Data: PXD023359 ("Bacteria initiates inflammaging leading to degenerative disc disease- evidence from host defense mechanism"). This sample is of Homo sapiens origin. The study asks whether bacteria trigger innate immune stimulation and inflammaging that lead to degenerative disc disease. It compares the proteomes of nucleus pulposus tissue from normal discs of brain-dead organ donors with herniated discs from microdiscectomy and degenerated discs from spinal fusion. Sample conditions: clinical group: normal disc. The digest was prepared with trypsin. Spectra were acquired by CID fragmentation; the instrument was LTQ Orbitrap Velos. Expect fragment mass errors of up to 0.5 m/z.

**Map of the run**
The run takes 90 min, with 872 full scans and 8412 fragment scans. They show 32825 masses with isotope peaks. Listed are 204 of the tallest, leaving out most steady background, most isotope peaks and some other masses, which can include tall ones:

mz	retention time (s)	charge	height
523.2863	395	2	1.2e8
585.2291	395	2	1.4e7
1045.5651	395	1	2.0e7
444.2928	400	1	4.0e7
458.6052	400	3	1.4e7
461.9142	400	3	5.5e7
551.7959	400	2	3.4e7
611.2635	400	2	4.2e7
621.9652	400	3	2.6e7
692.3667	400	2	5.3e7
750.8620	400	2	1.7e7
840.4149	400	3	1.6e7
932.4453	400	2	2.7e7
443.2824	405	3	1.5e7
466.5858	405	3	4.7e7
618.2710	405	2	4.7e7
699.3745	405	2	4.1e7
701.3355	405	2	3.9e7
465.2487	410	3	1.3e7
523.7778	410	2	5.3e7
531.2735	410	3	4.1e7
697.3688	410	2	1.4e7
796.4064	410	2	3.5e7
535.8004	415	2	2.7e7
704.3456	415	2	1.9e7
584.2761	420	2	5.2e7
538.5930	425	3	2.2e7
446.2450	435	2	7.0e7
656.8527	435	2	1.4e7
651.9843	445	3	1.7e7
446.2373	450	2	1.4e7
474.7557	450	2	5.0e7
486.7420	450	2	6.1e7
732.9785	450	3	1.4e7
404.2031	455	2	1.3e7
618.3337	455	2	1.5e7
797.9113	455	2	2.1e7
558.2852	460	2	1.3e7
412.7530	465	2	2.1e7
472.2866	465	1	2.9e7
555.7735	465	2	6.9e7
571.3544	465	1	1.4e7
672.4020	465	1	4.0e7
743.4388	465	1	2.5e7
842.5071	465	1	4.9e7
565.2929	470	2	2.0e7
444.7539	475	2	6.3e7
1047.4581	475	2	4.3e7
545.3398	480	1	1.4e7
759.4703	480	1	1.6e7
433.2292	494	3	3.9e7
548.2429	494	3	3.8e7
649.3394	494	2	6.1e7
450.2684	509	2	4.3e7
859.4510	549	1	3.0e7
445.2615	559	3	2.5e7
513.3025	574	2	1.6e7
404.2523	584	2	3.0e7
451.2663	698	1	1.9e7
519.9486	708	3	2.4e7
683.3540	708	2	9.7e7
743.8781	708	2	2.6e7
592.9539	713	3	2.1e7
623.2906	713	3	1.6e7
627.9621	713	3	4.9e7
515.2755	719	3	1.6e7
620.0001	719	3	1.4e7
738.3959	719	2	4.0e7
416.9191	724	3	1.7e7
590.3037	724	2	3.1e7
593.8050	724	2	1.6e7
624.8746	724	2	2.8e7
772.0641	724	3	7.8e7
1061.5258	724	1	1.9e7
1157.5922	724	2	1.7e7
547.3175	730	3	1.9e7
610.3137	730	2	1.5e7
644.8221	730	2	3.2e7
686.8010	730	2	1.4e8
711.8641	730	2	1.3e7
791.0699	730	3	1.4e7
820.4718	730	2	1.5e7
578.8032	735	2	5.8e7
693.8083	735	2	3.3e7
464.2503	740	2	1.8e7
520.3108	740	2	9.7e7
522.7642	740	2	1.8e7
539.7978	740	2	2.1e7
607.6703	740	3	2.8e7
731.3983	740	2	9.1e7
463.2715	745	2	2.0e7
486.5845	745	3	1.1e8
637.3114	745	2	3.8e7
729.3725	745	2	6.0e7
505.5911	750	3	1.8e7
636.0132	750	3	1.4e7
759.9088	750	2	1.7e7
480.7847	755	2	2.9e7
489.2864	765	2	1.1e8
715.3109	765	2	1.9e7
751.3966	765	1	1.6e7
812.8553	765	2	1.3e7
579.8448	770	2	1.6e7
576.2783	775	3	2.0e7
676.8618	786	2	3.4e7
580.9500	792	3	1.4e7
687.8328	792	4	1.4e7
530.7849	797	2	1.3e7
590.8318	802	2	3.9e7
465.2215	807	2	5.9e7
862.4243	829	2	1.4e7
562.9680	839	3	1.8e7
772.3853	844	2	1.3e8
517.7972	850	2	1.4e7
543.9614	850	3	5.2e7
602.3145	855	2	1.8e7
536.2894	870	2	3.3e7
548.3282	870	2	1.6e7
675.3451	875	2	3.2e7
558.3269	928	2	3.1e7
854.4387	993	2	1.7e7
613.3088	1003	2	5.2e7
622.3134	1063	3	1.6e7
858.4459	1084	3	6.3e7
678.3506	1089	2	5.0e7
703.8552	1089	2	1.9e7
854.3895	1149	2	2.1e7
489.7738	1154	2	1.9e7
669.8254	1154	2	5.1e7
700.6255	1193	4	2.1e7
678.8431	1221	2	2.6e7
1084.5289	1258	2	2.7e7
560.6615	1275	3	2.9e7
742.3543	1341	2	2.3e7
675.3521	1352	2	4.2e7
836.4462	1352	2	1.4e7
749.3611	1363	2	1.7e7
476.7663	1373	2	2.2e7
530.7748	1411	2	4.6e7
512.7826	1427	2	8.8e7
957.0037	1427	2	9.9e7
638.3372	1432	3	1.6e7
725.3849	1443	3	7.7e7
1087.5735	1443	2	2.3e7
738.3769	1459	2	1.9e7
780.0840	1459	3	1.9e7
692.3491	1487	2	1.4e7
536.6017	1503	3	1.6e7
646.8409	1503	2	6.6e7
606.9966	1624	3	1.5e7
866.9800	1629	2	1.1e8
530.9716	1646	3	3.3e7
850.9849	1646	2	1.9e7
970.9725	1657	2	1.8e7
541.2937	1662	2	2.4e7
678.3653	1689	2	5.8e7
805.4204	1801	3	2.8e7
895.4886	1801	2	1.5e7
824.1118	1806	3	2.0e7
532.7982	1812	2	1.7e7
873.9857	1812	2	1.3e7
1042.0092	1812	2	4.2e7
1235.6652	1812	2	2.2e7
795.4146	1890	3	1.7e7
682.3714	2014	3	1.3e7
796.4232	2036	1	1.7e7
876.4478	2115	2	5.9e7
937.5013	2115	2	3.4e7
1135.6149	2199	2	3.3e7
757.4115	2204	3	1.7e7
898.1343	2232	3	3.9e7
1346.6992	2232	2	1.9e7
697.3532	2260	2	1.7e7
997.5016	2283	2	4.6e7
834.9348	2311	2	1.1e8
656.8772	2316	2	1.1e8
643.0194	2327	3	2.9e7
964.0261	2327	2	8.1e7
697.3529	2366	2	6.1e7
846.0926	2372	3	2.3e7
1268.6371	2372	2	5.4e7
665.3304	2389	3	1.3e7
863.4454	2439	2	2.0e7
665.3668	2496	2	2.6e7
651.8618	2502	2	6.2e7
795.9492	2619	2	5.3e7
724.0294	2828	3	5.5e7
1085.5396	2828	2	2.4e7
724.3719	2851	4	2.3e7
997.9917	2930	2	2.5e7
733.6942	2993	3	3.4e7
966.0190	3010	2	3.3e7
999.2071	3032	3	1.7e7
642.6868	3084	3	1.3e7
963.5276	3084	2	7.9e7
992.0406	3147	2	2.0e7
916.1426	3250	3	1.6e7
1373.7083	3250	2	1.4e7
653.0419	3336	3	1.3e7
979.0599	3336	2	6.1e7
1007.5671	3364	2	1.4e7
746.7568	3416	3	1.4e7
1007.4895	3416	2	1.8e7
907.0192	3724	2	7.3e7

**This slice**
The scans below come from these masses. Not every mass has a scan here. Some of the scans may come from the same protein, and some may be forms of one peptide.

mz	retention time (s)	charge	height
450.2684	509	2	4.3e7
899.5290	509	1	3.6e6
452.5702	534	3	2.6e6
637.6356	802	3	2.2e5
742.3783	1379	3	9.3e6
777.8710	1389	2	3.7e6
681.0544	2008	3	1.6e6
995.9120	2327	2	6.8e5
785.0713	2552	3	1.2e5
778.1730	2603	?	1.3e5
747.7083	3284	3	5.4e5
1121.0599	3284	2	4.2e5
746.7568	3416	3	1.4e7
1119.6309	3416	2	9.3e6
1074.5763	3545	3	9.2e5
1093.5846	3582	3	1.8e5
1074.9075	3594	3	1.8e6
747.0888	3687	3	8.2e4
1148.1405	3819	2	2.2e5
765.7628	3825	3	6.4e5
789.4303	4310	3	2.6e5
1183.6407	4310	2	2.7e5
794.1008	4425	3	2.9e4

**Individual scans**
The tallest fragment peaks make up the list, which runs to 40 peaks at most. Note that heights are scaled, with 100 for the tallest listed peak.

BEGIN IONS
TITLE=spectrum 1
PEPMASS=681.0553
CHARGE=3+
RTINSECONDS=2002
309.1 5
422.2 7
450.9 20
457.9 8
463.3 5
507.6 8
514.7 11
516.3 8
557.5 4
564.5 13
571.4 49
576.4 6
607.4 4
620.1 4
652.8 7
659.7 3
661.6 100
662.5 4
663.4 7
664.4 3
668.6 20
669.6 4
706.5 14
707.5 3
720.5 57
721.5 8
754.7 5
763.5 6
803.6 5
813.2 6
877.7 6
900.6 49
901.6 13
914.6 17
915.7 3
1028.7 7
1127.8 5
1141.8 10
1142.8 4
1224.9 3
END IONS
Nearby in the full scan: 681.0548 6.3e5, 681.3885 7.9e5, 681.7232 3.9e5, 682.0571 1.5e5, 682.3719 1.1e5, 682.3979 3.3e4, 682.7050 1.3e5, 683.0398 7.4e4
Ions assigned:
516.3 y4
803.6 y7 +SSL
900.6 y8 +P
450.9 y8^2
507.6 y9^2 +L
1127.8 y10 +N
564.5 y10^2
1224.9 y11 +P
661.6 y12^2 +P
607.4 b5
720.5 b6 +I
914.6 b8 +PP
457.9 b8^2
1028.7 b9 +N
514.7 b9^2
1141.8 b10 +L
571.4 b10^2
620.1 b11^2 +P
663.4 b12^2 +S
763.5 b14^2 +SL
813.2 b15^2 +V
877.7 b16^2 +E
754.7 b14-H2O^2
721.5 b6 isotope
901.6 y8 isotope
915.7 b8 isotope
1142.8 b10 isotope
Ranking:
1) NHLVE[+14.0157]IPPNLPSSLVELR (0.80)
2) something unlisted (0.20)

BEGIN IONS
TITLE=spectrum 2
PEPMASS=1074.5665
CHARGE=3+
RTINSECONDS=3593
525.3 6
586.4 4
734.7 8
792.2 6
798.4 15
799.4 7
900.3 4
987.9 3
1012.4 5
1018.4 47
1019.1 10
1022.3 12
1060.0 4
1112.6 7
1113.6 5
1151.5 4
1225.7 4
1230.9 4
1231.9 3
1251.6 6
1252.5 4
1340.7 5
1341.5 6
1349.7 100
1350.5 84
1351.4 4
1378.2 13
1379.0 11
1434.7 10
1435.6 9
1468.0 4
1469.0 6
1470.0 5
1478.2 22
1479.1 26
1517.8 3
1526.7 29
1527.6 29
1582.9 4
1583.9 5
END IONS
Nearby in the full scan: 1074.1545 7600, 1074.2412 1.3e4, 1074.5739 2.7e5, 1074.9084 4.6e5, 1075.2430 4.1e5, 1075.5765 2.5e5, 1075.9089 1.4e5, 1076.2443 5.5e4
Ions assigned:
1434.7 y28^2
1478.2 y29^2 +S
1526.7 y30^2 +P
Ranking:
1) AVPSEFAN[+0.9840]GLSPTPVNGGALDLTSSHAEKIIK (0.55)
2) AVPSEFANGLSPTPVN[+0.9840]GGALDLTSSHAEKIIK (0.15)
3) something unlisted (0.30)
Positional isomers that this scan does not fully resolve.

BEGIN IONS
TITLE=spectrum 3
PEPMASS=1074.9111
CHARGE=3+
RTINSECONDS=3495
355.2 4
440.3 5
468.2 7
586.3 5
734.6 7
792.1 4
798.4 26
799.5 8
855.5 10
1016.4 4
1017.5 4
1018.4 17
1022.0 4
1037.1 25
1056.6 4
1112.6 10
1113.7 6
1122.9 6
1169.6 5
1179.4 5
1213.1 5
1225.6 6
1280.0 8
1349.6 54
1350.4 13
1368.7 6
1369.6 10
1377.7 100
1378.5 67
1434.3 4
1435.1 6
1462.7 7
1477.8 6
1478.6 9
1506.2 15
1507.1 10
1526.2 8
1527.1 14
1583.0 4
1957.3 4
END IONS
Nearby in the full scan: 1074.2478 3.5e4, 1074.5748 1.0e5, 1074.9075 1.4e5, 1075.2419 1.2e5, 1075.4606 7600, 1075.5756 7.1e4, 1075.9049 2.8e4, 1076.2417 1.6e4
Ions assigned:
1369.6 y27^2
1434.3 y28^2 +E
1477.8 y29^2 +S
1526.2 y30^2 +P
1368.7 b14
734.6 b15^2 +V
1017.5 y20-H2O^2
798.4 b8-H2O
855.5 b9-H2O
1056.6 b11-NH3
799.5 b8-H2O isotope
Ranking:
1) AVPSEFANGLSPTPVN[+0.9840]GGALDLTSSHAEKIIK as its M+1 isotope (0.60)
2) AVPSEFAN[+0.9840]GLSPTPVNGGALDLTSSHAEKIIK as its M+1 isotope (0.15)
3) AVPSEFANGLSPTPVNGGALDLTSSHAEKIIK as its M+2 isotope (0.05)
4) something unlisted (0.20)
Either deamidation, or the instrument picked a heavier isotope.

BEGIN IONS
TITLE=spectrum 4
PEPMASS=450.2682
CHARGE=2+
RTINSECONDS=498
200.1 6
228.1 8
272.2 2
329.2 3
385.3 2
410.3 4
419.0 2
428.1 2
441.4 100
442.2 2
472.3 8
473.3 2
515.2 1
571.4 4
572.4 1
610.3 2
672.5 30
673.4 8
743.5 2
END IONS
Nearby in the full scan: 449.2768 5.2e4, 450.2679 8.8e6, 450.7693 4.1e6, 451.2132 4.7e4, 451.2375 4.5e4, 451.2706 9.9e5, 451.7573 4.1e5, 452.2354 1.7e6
Ions assigned:
385.3 y3 +LPR
472.3 y4 +S
743.5 y6 +DR
515.2 b4
410.3 b3-H2O
441.4 precursor-H2O^2
473.3 y4 isotope
Ranking:
1) RDRSLPR (0.90)

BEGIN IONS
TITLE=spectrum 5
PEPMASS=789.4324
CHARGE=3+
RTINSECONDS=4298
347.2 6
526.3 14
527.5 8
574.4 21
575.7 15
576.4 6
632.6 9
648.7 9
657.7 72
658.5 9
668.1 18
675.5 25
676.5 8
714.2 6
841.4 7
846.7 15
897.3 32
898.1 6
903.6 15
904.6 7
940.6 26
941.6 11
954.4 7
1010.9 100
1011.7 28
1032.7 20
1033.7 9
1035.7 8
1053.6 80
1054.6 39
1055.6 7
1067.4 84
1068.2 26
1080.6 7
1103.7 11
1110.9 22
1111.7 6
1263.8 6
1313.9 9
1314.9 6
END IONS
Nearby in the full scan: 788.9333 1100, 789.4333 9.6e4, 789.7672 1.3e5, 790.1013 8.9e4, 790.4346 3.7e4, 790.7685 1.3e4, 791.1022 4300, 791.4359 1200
Ions assigned:
347.2 y3 +LSK
574.4 y5 +NI
675.5 y6 +T
903.6 y8 +DI
1032.7 y9 +E
1103.7 y10 +A
1313.9 y12 +PL
657.7 y12^2
714.2 y13^2 +L
841.4 b8
940.6 b9 +V
1053.6 b10 +L
1263.8 b12 +PL
632.6 b12^2
668.1 b13^2 +A
846.7 b16^2 +EDI
897.3 b17^2 +T
1010.9 b19^2 +NI
1067.4 b20^2 +L
1110.9 b21^2 +S
676.5 y6 isotope
904.6 y8 isotope
941.6 b9 isotope
1033.7 y9 isotope
1054.6 b10 isotope
1314.9 y12 isotope
Ranking:
1) VPTADLEDVLPLAEDITNILSK (0.90)

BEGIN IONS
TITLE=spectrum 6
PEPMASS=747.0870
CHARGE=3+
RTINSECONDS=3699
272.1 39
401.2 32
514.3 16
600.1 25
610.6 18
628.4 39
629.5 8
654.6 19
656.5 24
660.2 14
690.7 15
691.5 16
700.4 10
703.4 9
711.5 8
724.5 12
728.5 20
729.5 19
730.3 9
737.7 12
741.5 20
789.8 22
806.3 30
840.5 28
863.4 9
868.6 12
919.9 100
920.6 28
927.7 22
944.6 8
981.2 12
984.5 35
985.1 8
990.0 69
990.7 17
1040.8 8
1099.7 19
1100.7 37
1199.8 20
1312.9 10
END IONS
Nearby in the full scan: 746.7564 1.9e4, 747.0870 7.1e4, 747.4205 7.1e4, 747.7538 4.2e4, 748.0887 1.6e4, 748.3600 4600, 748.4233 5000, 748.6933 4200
Ions assigned:
272.1 y2 +PR
401.2 y3 +E
514.3 y4 +L
628.4 y5 +N
741.5 y6 +I
840.5 y7 +V
927.7 y8 +S
1040.8 y9 +I
990.0 y18^2
703.4 b6
944.6 b8 +IQ
1100.7 b10 +GV
1199.8 b11 +V
1312.9 b12 +I
700.4 b13^2 +S
806.3 b15^2 +VI
863.4 b16^2 +N
919.9 b17^2 +L
724.5 y6-NH3
981.2 y18-H2O^2
691.5 b13-H2O^2
984.5 b18^2 or b9-NH3
629.5 y5 isotope
Ranking:
1) FLPSEQ[+0.9840]IQGVVISVINLEPR (0.80)
2) FLPSEQIQ[+0.9840]GVVISVINLEPR (0.15)
Positional isomers that this scan does not fully resolve.

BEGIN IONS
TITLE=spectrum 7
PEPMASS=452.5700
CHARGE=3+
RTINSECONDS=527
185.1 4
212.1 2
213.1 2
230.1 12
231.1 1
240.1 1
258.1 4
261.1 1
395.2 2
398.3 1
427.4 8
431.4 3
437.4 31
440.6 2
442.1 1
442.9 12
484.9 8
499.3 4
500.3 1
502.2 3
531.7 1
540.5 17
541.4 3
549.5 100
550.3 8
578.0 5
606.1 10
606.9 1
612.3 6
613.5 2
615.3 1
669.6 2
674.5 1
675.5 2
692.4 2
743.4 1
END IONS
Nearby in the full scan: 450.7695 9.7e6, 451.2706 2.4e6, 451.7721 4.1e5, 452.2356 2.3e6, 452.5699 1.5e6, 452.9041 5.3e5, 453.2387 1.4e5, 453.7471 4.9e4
Ions assigned:
502.2 b4
Ranking:
1) [+57.0215]-NKSDLKVDSGVH (0.35)
2) something unlisted (0.65)

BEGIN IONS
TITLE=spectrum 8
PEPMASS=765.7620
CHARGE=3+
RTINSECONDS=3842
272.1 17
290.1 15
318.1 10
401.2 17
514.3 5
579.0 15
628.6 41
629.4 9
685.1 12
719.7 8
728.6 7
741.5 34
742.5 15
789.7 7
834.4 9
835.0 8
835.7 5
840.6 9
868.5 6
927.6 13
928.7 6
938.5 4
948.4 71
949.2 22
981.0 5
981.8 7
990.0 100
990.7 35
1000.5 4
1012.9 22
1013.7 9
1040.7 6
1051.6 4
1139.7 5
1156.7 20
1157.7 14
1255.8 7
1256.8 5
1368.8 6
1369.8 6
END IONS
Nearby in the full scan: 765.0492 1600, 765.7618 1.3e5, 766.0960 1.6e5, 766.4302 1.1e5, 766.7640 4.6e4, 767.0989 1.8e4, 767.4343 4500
Ions assigned:
272.1 y2 +PR
401.2 y3 +E
514.3 y4 +L
741.5 y6 +IN
840.6 y7 +V
927.6 y8 +S
1040.7 y9 +I
1139.7 y10 +V
990.0 y18^2
318.1 b2 +[+57.0215]-FL
1000.5 b8
1156.7 b10 +GV
579.0 b10^2
1255.8 b11 +V
1368.8 b12 +I
685.1 b12^2
728.6 b13^2 +S
834.4 b15^2 +VI
948.4 b17^2 +NL
1012.9 b18^2 +E
719.7 b13-H2O^2
290.1 a2
628.6 b11^2 or y5
742.5 y6 isotope
928.7 y8 isotope
1157.7 b10 isotope
1256.8 b11 isotope
1369.8 b12 isotope
Ranking:
1) [+57.0215]-FLPSEQIQGVVISVINLEPR (0.65)
2) something unlisted (0.35)

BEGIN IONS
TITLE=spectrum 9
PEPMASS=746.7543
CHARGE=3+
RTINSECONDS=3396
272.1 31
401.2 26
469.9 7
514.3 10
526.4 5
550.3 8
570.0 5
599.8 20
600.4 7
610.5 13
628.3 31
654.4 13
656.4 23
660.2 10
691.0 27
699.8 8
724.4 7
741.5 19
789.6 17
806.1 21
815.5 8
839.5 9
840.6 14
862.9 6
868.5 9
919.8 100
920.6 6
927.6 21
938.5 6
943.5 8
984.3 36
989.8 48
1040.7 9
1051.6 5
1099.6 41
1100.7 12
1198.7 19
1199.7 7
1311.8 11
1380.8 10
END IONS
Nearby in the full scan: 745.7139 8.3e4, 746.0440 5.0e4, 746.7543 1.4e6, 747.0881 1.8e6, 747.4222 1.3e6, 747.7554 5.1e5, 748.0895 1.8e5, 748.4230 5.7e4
Ions assigned:
272.1 y2 +PR
401.2 y3 +E
514.3 y4 +L
628.3 y5 +N
741.5 y6 +I
840.6 y7 +V
927.6 y8 +S
1040.7 y9 +I
989.8 y18^2
815.5 b7
943.5 b8 +Q
1099.6 b10 +GV
550.3 b10^2
1198.7 b11 +V
599.8 b11^2
1311.8 b12 +I
656.4 b12^2
699.8 b13^2 +S
806.1 b15^2 +VI
862.9 b16^2 +N
919.8 b17^2 +L
984.3 b18^2 +E
724.4 y6-NH3
1380.8 b13-H2O
691.0 b13-H2O^2
1100.7 b10 isotope
1199.7 b11 isotope
Ranking:
1) FLPSEQIQGVVISVINLEPR (0.99)

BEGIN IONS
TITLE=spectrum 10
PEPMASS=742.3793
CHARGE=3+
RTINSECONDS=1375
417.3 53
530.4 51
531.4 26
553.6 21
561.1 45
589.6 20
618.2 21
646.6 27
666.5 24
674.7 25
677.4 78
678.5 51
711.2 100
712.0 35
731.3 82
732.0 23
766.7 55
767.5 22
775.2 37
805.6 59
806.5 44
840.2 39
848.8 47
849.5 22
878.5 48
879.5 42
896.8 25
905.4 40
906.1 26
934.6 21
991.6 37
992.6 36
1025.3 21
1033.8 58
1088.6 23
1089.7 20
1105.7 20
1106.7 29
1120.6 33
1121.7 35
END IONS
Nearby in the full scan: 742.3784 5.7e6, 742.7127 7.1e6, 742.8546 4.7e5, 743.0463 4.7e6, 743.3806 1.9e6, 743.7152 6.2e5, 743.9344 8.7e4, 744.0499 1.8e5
Ions assigned: none made
Ranking: unidentified

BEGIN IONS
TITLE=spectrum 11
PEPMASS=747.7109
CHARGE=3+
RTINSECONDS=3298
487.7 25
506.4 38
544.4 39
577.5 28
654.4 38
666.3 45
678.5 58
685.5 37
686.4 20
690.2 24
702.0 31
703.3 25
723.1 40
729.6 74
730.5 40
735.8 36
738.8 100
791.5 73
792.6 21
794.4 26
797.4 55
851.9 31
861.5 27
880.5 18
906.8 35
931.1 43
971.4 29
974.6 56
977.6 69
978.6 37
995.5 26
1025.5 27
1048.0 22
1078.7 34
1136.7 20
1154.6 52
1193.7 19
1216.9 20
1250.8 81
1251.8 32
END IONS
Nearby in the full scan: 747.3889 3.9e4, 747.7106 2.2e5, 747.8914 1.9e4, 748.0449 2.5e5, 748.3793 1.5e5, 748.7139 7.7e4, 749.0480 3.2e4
Ions assigned:
797.4 y7
1154.6 y10 +LMI
544.4 b10^2
666.3 b12^2 +LM
723.1 b13^2 +I
931.1 b17^2
1048.0 b19^2 +FS
1136.7 y10-H2O
995.5 b18-H2O^2
Ranking:
1) IASDLTRSQDLMINSSQFSK (0.90)

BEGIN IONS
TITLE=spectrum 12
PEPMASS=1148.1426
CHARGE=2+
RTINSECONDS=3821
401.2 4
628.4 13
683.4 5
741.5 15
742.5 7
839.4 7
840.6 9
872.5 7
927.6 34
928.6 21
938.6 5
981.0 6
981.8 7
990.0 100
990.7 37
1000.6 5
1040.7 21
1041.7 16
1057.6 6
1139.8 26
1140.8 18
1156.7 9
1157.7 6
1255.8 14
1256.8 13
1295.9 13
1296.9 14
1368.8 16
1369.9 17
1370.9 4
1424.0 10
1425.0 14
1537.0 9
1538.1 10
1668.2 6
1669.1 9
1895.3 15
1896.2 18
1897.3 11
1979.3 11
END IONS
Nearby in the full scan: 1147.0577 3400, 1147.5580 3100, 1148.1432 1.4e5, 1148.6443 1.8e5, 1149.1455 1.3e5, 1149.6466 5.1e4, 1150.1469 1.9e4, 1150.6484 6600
Compared with scan 9, this peptide measures about 57.03 Da heavier. Recurring here: that scan's y3, y5, y6, y7, y8, y9 and y18^2. Shifted by that mass: that scan's b7 to 872.5, b8 to 1000.6, b10 to 1156.7, b11 to 1255.8, b12 to 1368.8.
Ions assigned:
401.2 y3 +EPR
628.4 y5 +NL
741.5 y6 +I
840.6 y7 +V
927.6 y8 +S
1040.7 y9 +I
1139.8 y10 +V
1295.9 y12 +GV
1424.0 y13 +Q
1537.0 y14 +I
990.0 y18^2
872.5 b7
1000.6 b8 +Q
1057.6 b9 +G
1156.7 b10 +V
1255.8 b11 +V
1368.8 b12 +I
1668.2 b15 +SVI
1895.3 b17 +NL
928.6 y8 isotope
1041.7 y9 isotope
1140.8 y10 isotope
1157.7 b10 isotope
1256.8 b11 isotope
1296.9 y12 isotope
1369.9 b12 isotope
1896.2 b17 isotope
Ranking:
1) [+57.0215]-FLPSEQIQGVVISVINLEPR (0.75)
2) something unlisted (0.25)

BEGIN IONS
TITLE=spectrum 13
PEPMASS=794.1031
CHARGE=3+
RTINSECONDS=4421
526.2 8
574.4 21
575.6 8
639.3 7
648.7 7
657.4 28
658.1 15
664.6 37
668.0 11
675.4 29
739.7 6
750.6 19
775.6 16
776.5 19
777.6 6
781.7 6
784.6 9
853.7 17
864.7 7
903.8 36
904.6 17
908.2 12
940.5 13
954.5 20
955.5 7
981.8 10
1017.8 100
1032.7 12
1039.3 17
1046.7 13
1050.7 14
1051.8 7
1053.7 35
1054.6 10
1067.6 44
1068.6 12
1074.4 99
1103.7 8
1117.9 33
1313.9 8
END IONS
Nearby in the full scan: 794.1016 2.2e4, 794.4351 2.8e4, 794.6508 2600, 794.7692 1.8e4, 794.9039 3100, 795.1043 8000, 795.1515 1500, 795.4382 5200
Ions assigned:
574.4 y5
675.4 y6 +T
1032.7 y9 +EDI
1103.7 y10 +A
1313.9 y12 +PL
954.5 b9
1067.6 b10 +L
639.3 b12^2 +PL
739.7 b14^2 +AE
853.7 b16^2 +DI
1017.8 b19^2 +TNI
1074.4 b20^2 +L
1117.9 b21^2 +S
657.4 y12^2 or y6-H2O
903.8 b17^2 or y8
955.5 b9 isotope
1068.6 b10 isotope
Ranking:
1) VPTADLE[+14.0157]DVLPLAEDITNILSK (0.15)
2) VPTADLEDVLPLAE[+14.0157]DITNILSK (0.10)
3) something unlisted (0.75)
Positional isomers that this scan does not fully resolve.

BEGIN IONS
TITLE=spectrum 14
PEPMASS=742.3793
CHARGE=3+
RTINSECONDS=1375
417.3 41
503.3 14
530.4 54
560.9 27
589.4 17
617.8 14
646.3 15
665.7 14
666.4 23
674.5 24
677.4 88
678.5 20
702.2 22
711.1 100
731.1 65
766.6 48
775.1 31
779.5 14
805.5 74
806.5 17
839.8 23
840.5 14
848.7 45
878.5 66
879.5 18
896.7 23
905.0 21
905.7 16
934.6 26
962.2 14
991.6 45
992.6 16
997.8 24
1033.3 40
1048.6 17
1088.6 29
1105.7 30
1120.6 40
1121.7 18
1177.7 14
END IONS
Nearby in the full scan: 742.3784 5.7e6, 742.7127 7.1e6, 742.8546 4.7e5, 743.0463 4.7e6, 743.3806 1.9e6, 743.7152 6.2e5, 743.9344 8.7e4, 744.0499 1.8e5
Ions assigned:
417.3 y3 +KNR
530.4 y4 +I
878.5 y7 +FSN
991.6 y8 +I
503.3 y12^3
617.8 b10^2
674.5 b11^2 +I
848.7 b14^2 +FSN
905.0 b15^2 +I
879.5 y7 isotope
Ranking:
1) KLM[+15.9949]LDTWNESIFSNIKNR (0.55)
2) something unlisted (0.45)

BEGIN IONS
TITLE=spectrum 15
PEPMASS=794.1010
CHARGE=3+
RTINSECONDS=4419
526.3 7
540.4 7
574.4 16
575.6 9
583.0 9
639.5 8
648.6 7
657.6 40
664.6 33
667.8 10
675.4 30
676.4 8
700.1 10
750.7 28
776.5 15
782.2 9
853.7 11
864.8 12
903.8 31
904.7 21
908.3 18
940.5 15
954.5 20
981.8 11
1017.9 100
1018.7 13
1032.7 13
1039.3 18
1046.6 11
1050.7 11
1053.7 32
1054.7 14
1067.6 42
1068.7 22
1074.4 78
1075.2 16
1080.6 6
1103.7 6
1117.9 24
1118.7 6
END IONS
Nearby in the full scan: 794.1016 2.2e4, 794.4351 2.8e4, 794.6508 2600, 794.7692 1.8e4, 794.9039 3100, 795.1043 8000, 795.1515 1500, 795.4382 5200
Ions assigned:
574.4 y5
675.4 y6 +T
1032.7 y9 +EDI
1103.7 y10 +A
657.6 y12^2 +PL
954.5 b9
1067.6 b10 +L
583.0 b11^2 +P
639.5 b12^2 +L
853.7 b16^2
1017.9 b19^2 +TNI
1074.4 b20^2 +L
1117.9 b21^2 +S
648.6 y12-H2O^2
903.8 y8 or b17^2
676.4 y6 isotope
1068.7 b10 isotope
Ranking:
1) VPTADLE[+14.0157]DVLPLAEDITNILSK (0.20)
2) VPTAD[+14.0157]LEDVLPLAEDITNILSK (0.05)
3) VPTADLED[+14.0157]VLPLAEDITNILSK (0.05)
4) something unlisted (0.70)
Positional isomers that this scan does not fully resolve.

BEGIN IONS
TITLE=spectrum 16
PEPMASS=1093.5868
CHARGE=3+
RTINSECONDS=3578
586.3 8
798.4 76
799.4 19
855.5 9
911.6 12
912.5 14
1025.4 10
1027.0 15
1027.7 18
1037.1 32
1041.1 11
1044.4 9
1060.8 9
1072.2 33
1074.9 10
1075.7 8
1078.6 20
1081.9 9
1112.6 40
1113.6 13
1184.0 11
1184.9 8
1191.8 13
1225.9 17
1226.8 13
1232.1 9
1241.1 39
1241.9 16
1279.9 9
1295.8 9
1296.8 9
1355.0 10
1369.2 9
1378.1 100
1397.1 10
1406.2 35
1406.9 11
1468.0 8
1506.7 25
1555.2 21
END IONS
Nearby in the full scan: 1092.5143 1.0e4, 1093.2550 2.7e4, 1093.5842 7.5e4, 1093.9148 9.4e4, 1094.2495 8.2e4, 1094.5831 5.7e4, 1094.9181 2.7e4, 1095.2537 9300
Ions assigned: none made
Ranking: unassigned

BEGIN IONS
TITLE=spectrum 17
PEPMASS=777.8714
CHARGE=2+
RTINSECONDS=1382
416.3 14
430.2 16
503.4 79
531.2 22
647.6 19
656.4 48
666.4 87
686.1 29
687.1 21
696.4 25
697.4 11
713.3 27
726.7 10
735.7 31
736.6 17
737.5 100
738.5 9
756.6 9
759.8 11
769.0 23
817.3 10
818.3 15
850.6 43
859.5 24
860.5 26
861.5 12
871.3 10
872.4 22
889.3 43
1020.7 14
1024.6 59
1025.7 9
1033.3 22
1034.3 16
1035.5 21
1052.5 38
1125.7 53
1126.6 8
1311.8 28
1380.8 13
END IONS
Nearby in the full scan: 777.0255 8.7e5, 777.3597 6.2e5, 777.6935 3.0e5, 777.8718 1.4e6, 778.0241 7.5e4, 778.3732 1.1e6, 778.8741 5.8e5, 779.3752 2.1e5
Ions assigned: none made
Ranking: unknown

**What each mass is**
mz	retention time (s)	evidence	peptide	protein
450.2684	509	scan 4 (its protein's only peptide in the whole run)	RDRSLPR	VEPH1 (rests on one peptide)
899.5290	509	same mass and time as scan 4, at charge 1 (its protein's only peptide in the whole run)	RDRSLPR	VEPH1 (rests on one peptide)
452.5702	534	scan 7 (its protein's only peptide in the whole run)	[+57.0215]-NKSDLKVDSGVH (only a guess)	SAP30, if the peptide is right (rests on one peptide)
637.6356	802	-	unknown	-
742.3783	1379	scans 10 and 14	KLM[+15.9949]LDTWNESIFSNIKNR (uncertain)	-
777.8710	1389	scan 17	unknown	-
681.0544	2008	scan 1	NHLVE[+14.0157]IPPNLPSSLVELR (uncertain)	BGN, if the peptide is right
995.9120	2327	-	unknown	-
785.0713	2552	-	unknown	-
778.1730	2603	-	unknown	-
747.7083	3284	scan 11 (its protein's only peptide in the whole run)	IASDLTRSQDLMINSSQFSK	ZNF224 (rests on one peptide)
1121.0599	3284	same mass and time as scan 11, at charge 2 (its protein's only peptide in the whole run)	IASDLTRSQDLMINSSQFSK	ZNF224 (rests on one peptide)
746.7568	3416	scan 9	FLPSEQIQGVVISVINLEPR	CILP
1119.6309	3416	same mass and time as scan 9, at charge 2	FLPSEQIQGVVISVINLEPR	CILP
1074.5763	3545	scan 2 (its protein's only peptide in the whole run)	AVPSEFAN[+0.9840]GLSPTPVNGGALDLTSSHAEKIIK (uncertain)	SALL1, if the peptide is right (rests on one peptide)
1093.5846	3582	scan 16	unknown	-
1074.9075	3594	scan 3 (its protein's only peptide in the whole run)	AVPSEFANGLSPTPVN[+0.9840]GGALDLTSSHAEKIIK as its M+1 isotope (uncertain)	SALL1, if the peptide is right (rests on one peptide)
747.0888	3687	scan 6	FLPSEQ[+0.9840]IQGVVISVINLEPR (site uncertain)	CILP
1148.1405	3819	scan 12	[+57.0215]-FLPSEQIQGVVISVINLEPR (uncertain)	CILP, if the peptide is right
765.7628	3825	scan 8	[+57.0215]-FLPSEQIQGVVISVINLEPR (uncertain)	CILP, if the peptide is right
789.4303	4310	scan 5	VPTADLEDVLPLAEDITNILSK	GC
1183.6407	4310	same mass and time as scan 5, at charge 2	VPTADLEDVLPLAEDITNILSK	GC
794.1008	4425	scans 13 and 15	VPTADLE[+14.0157]DVLPLAEDITNILSK (only a guess)	GC, if the peptide is right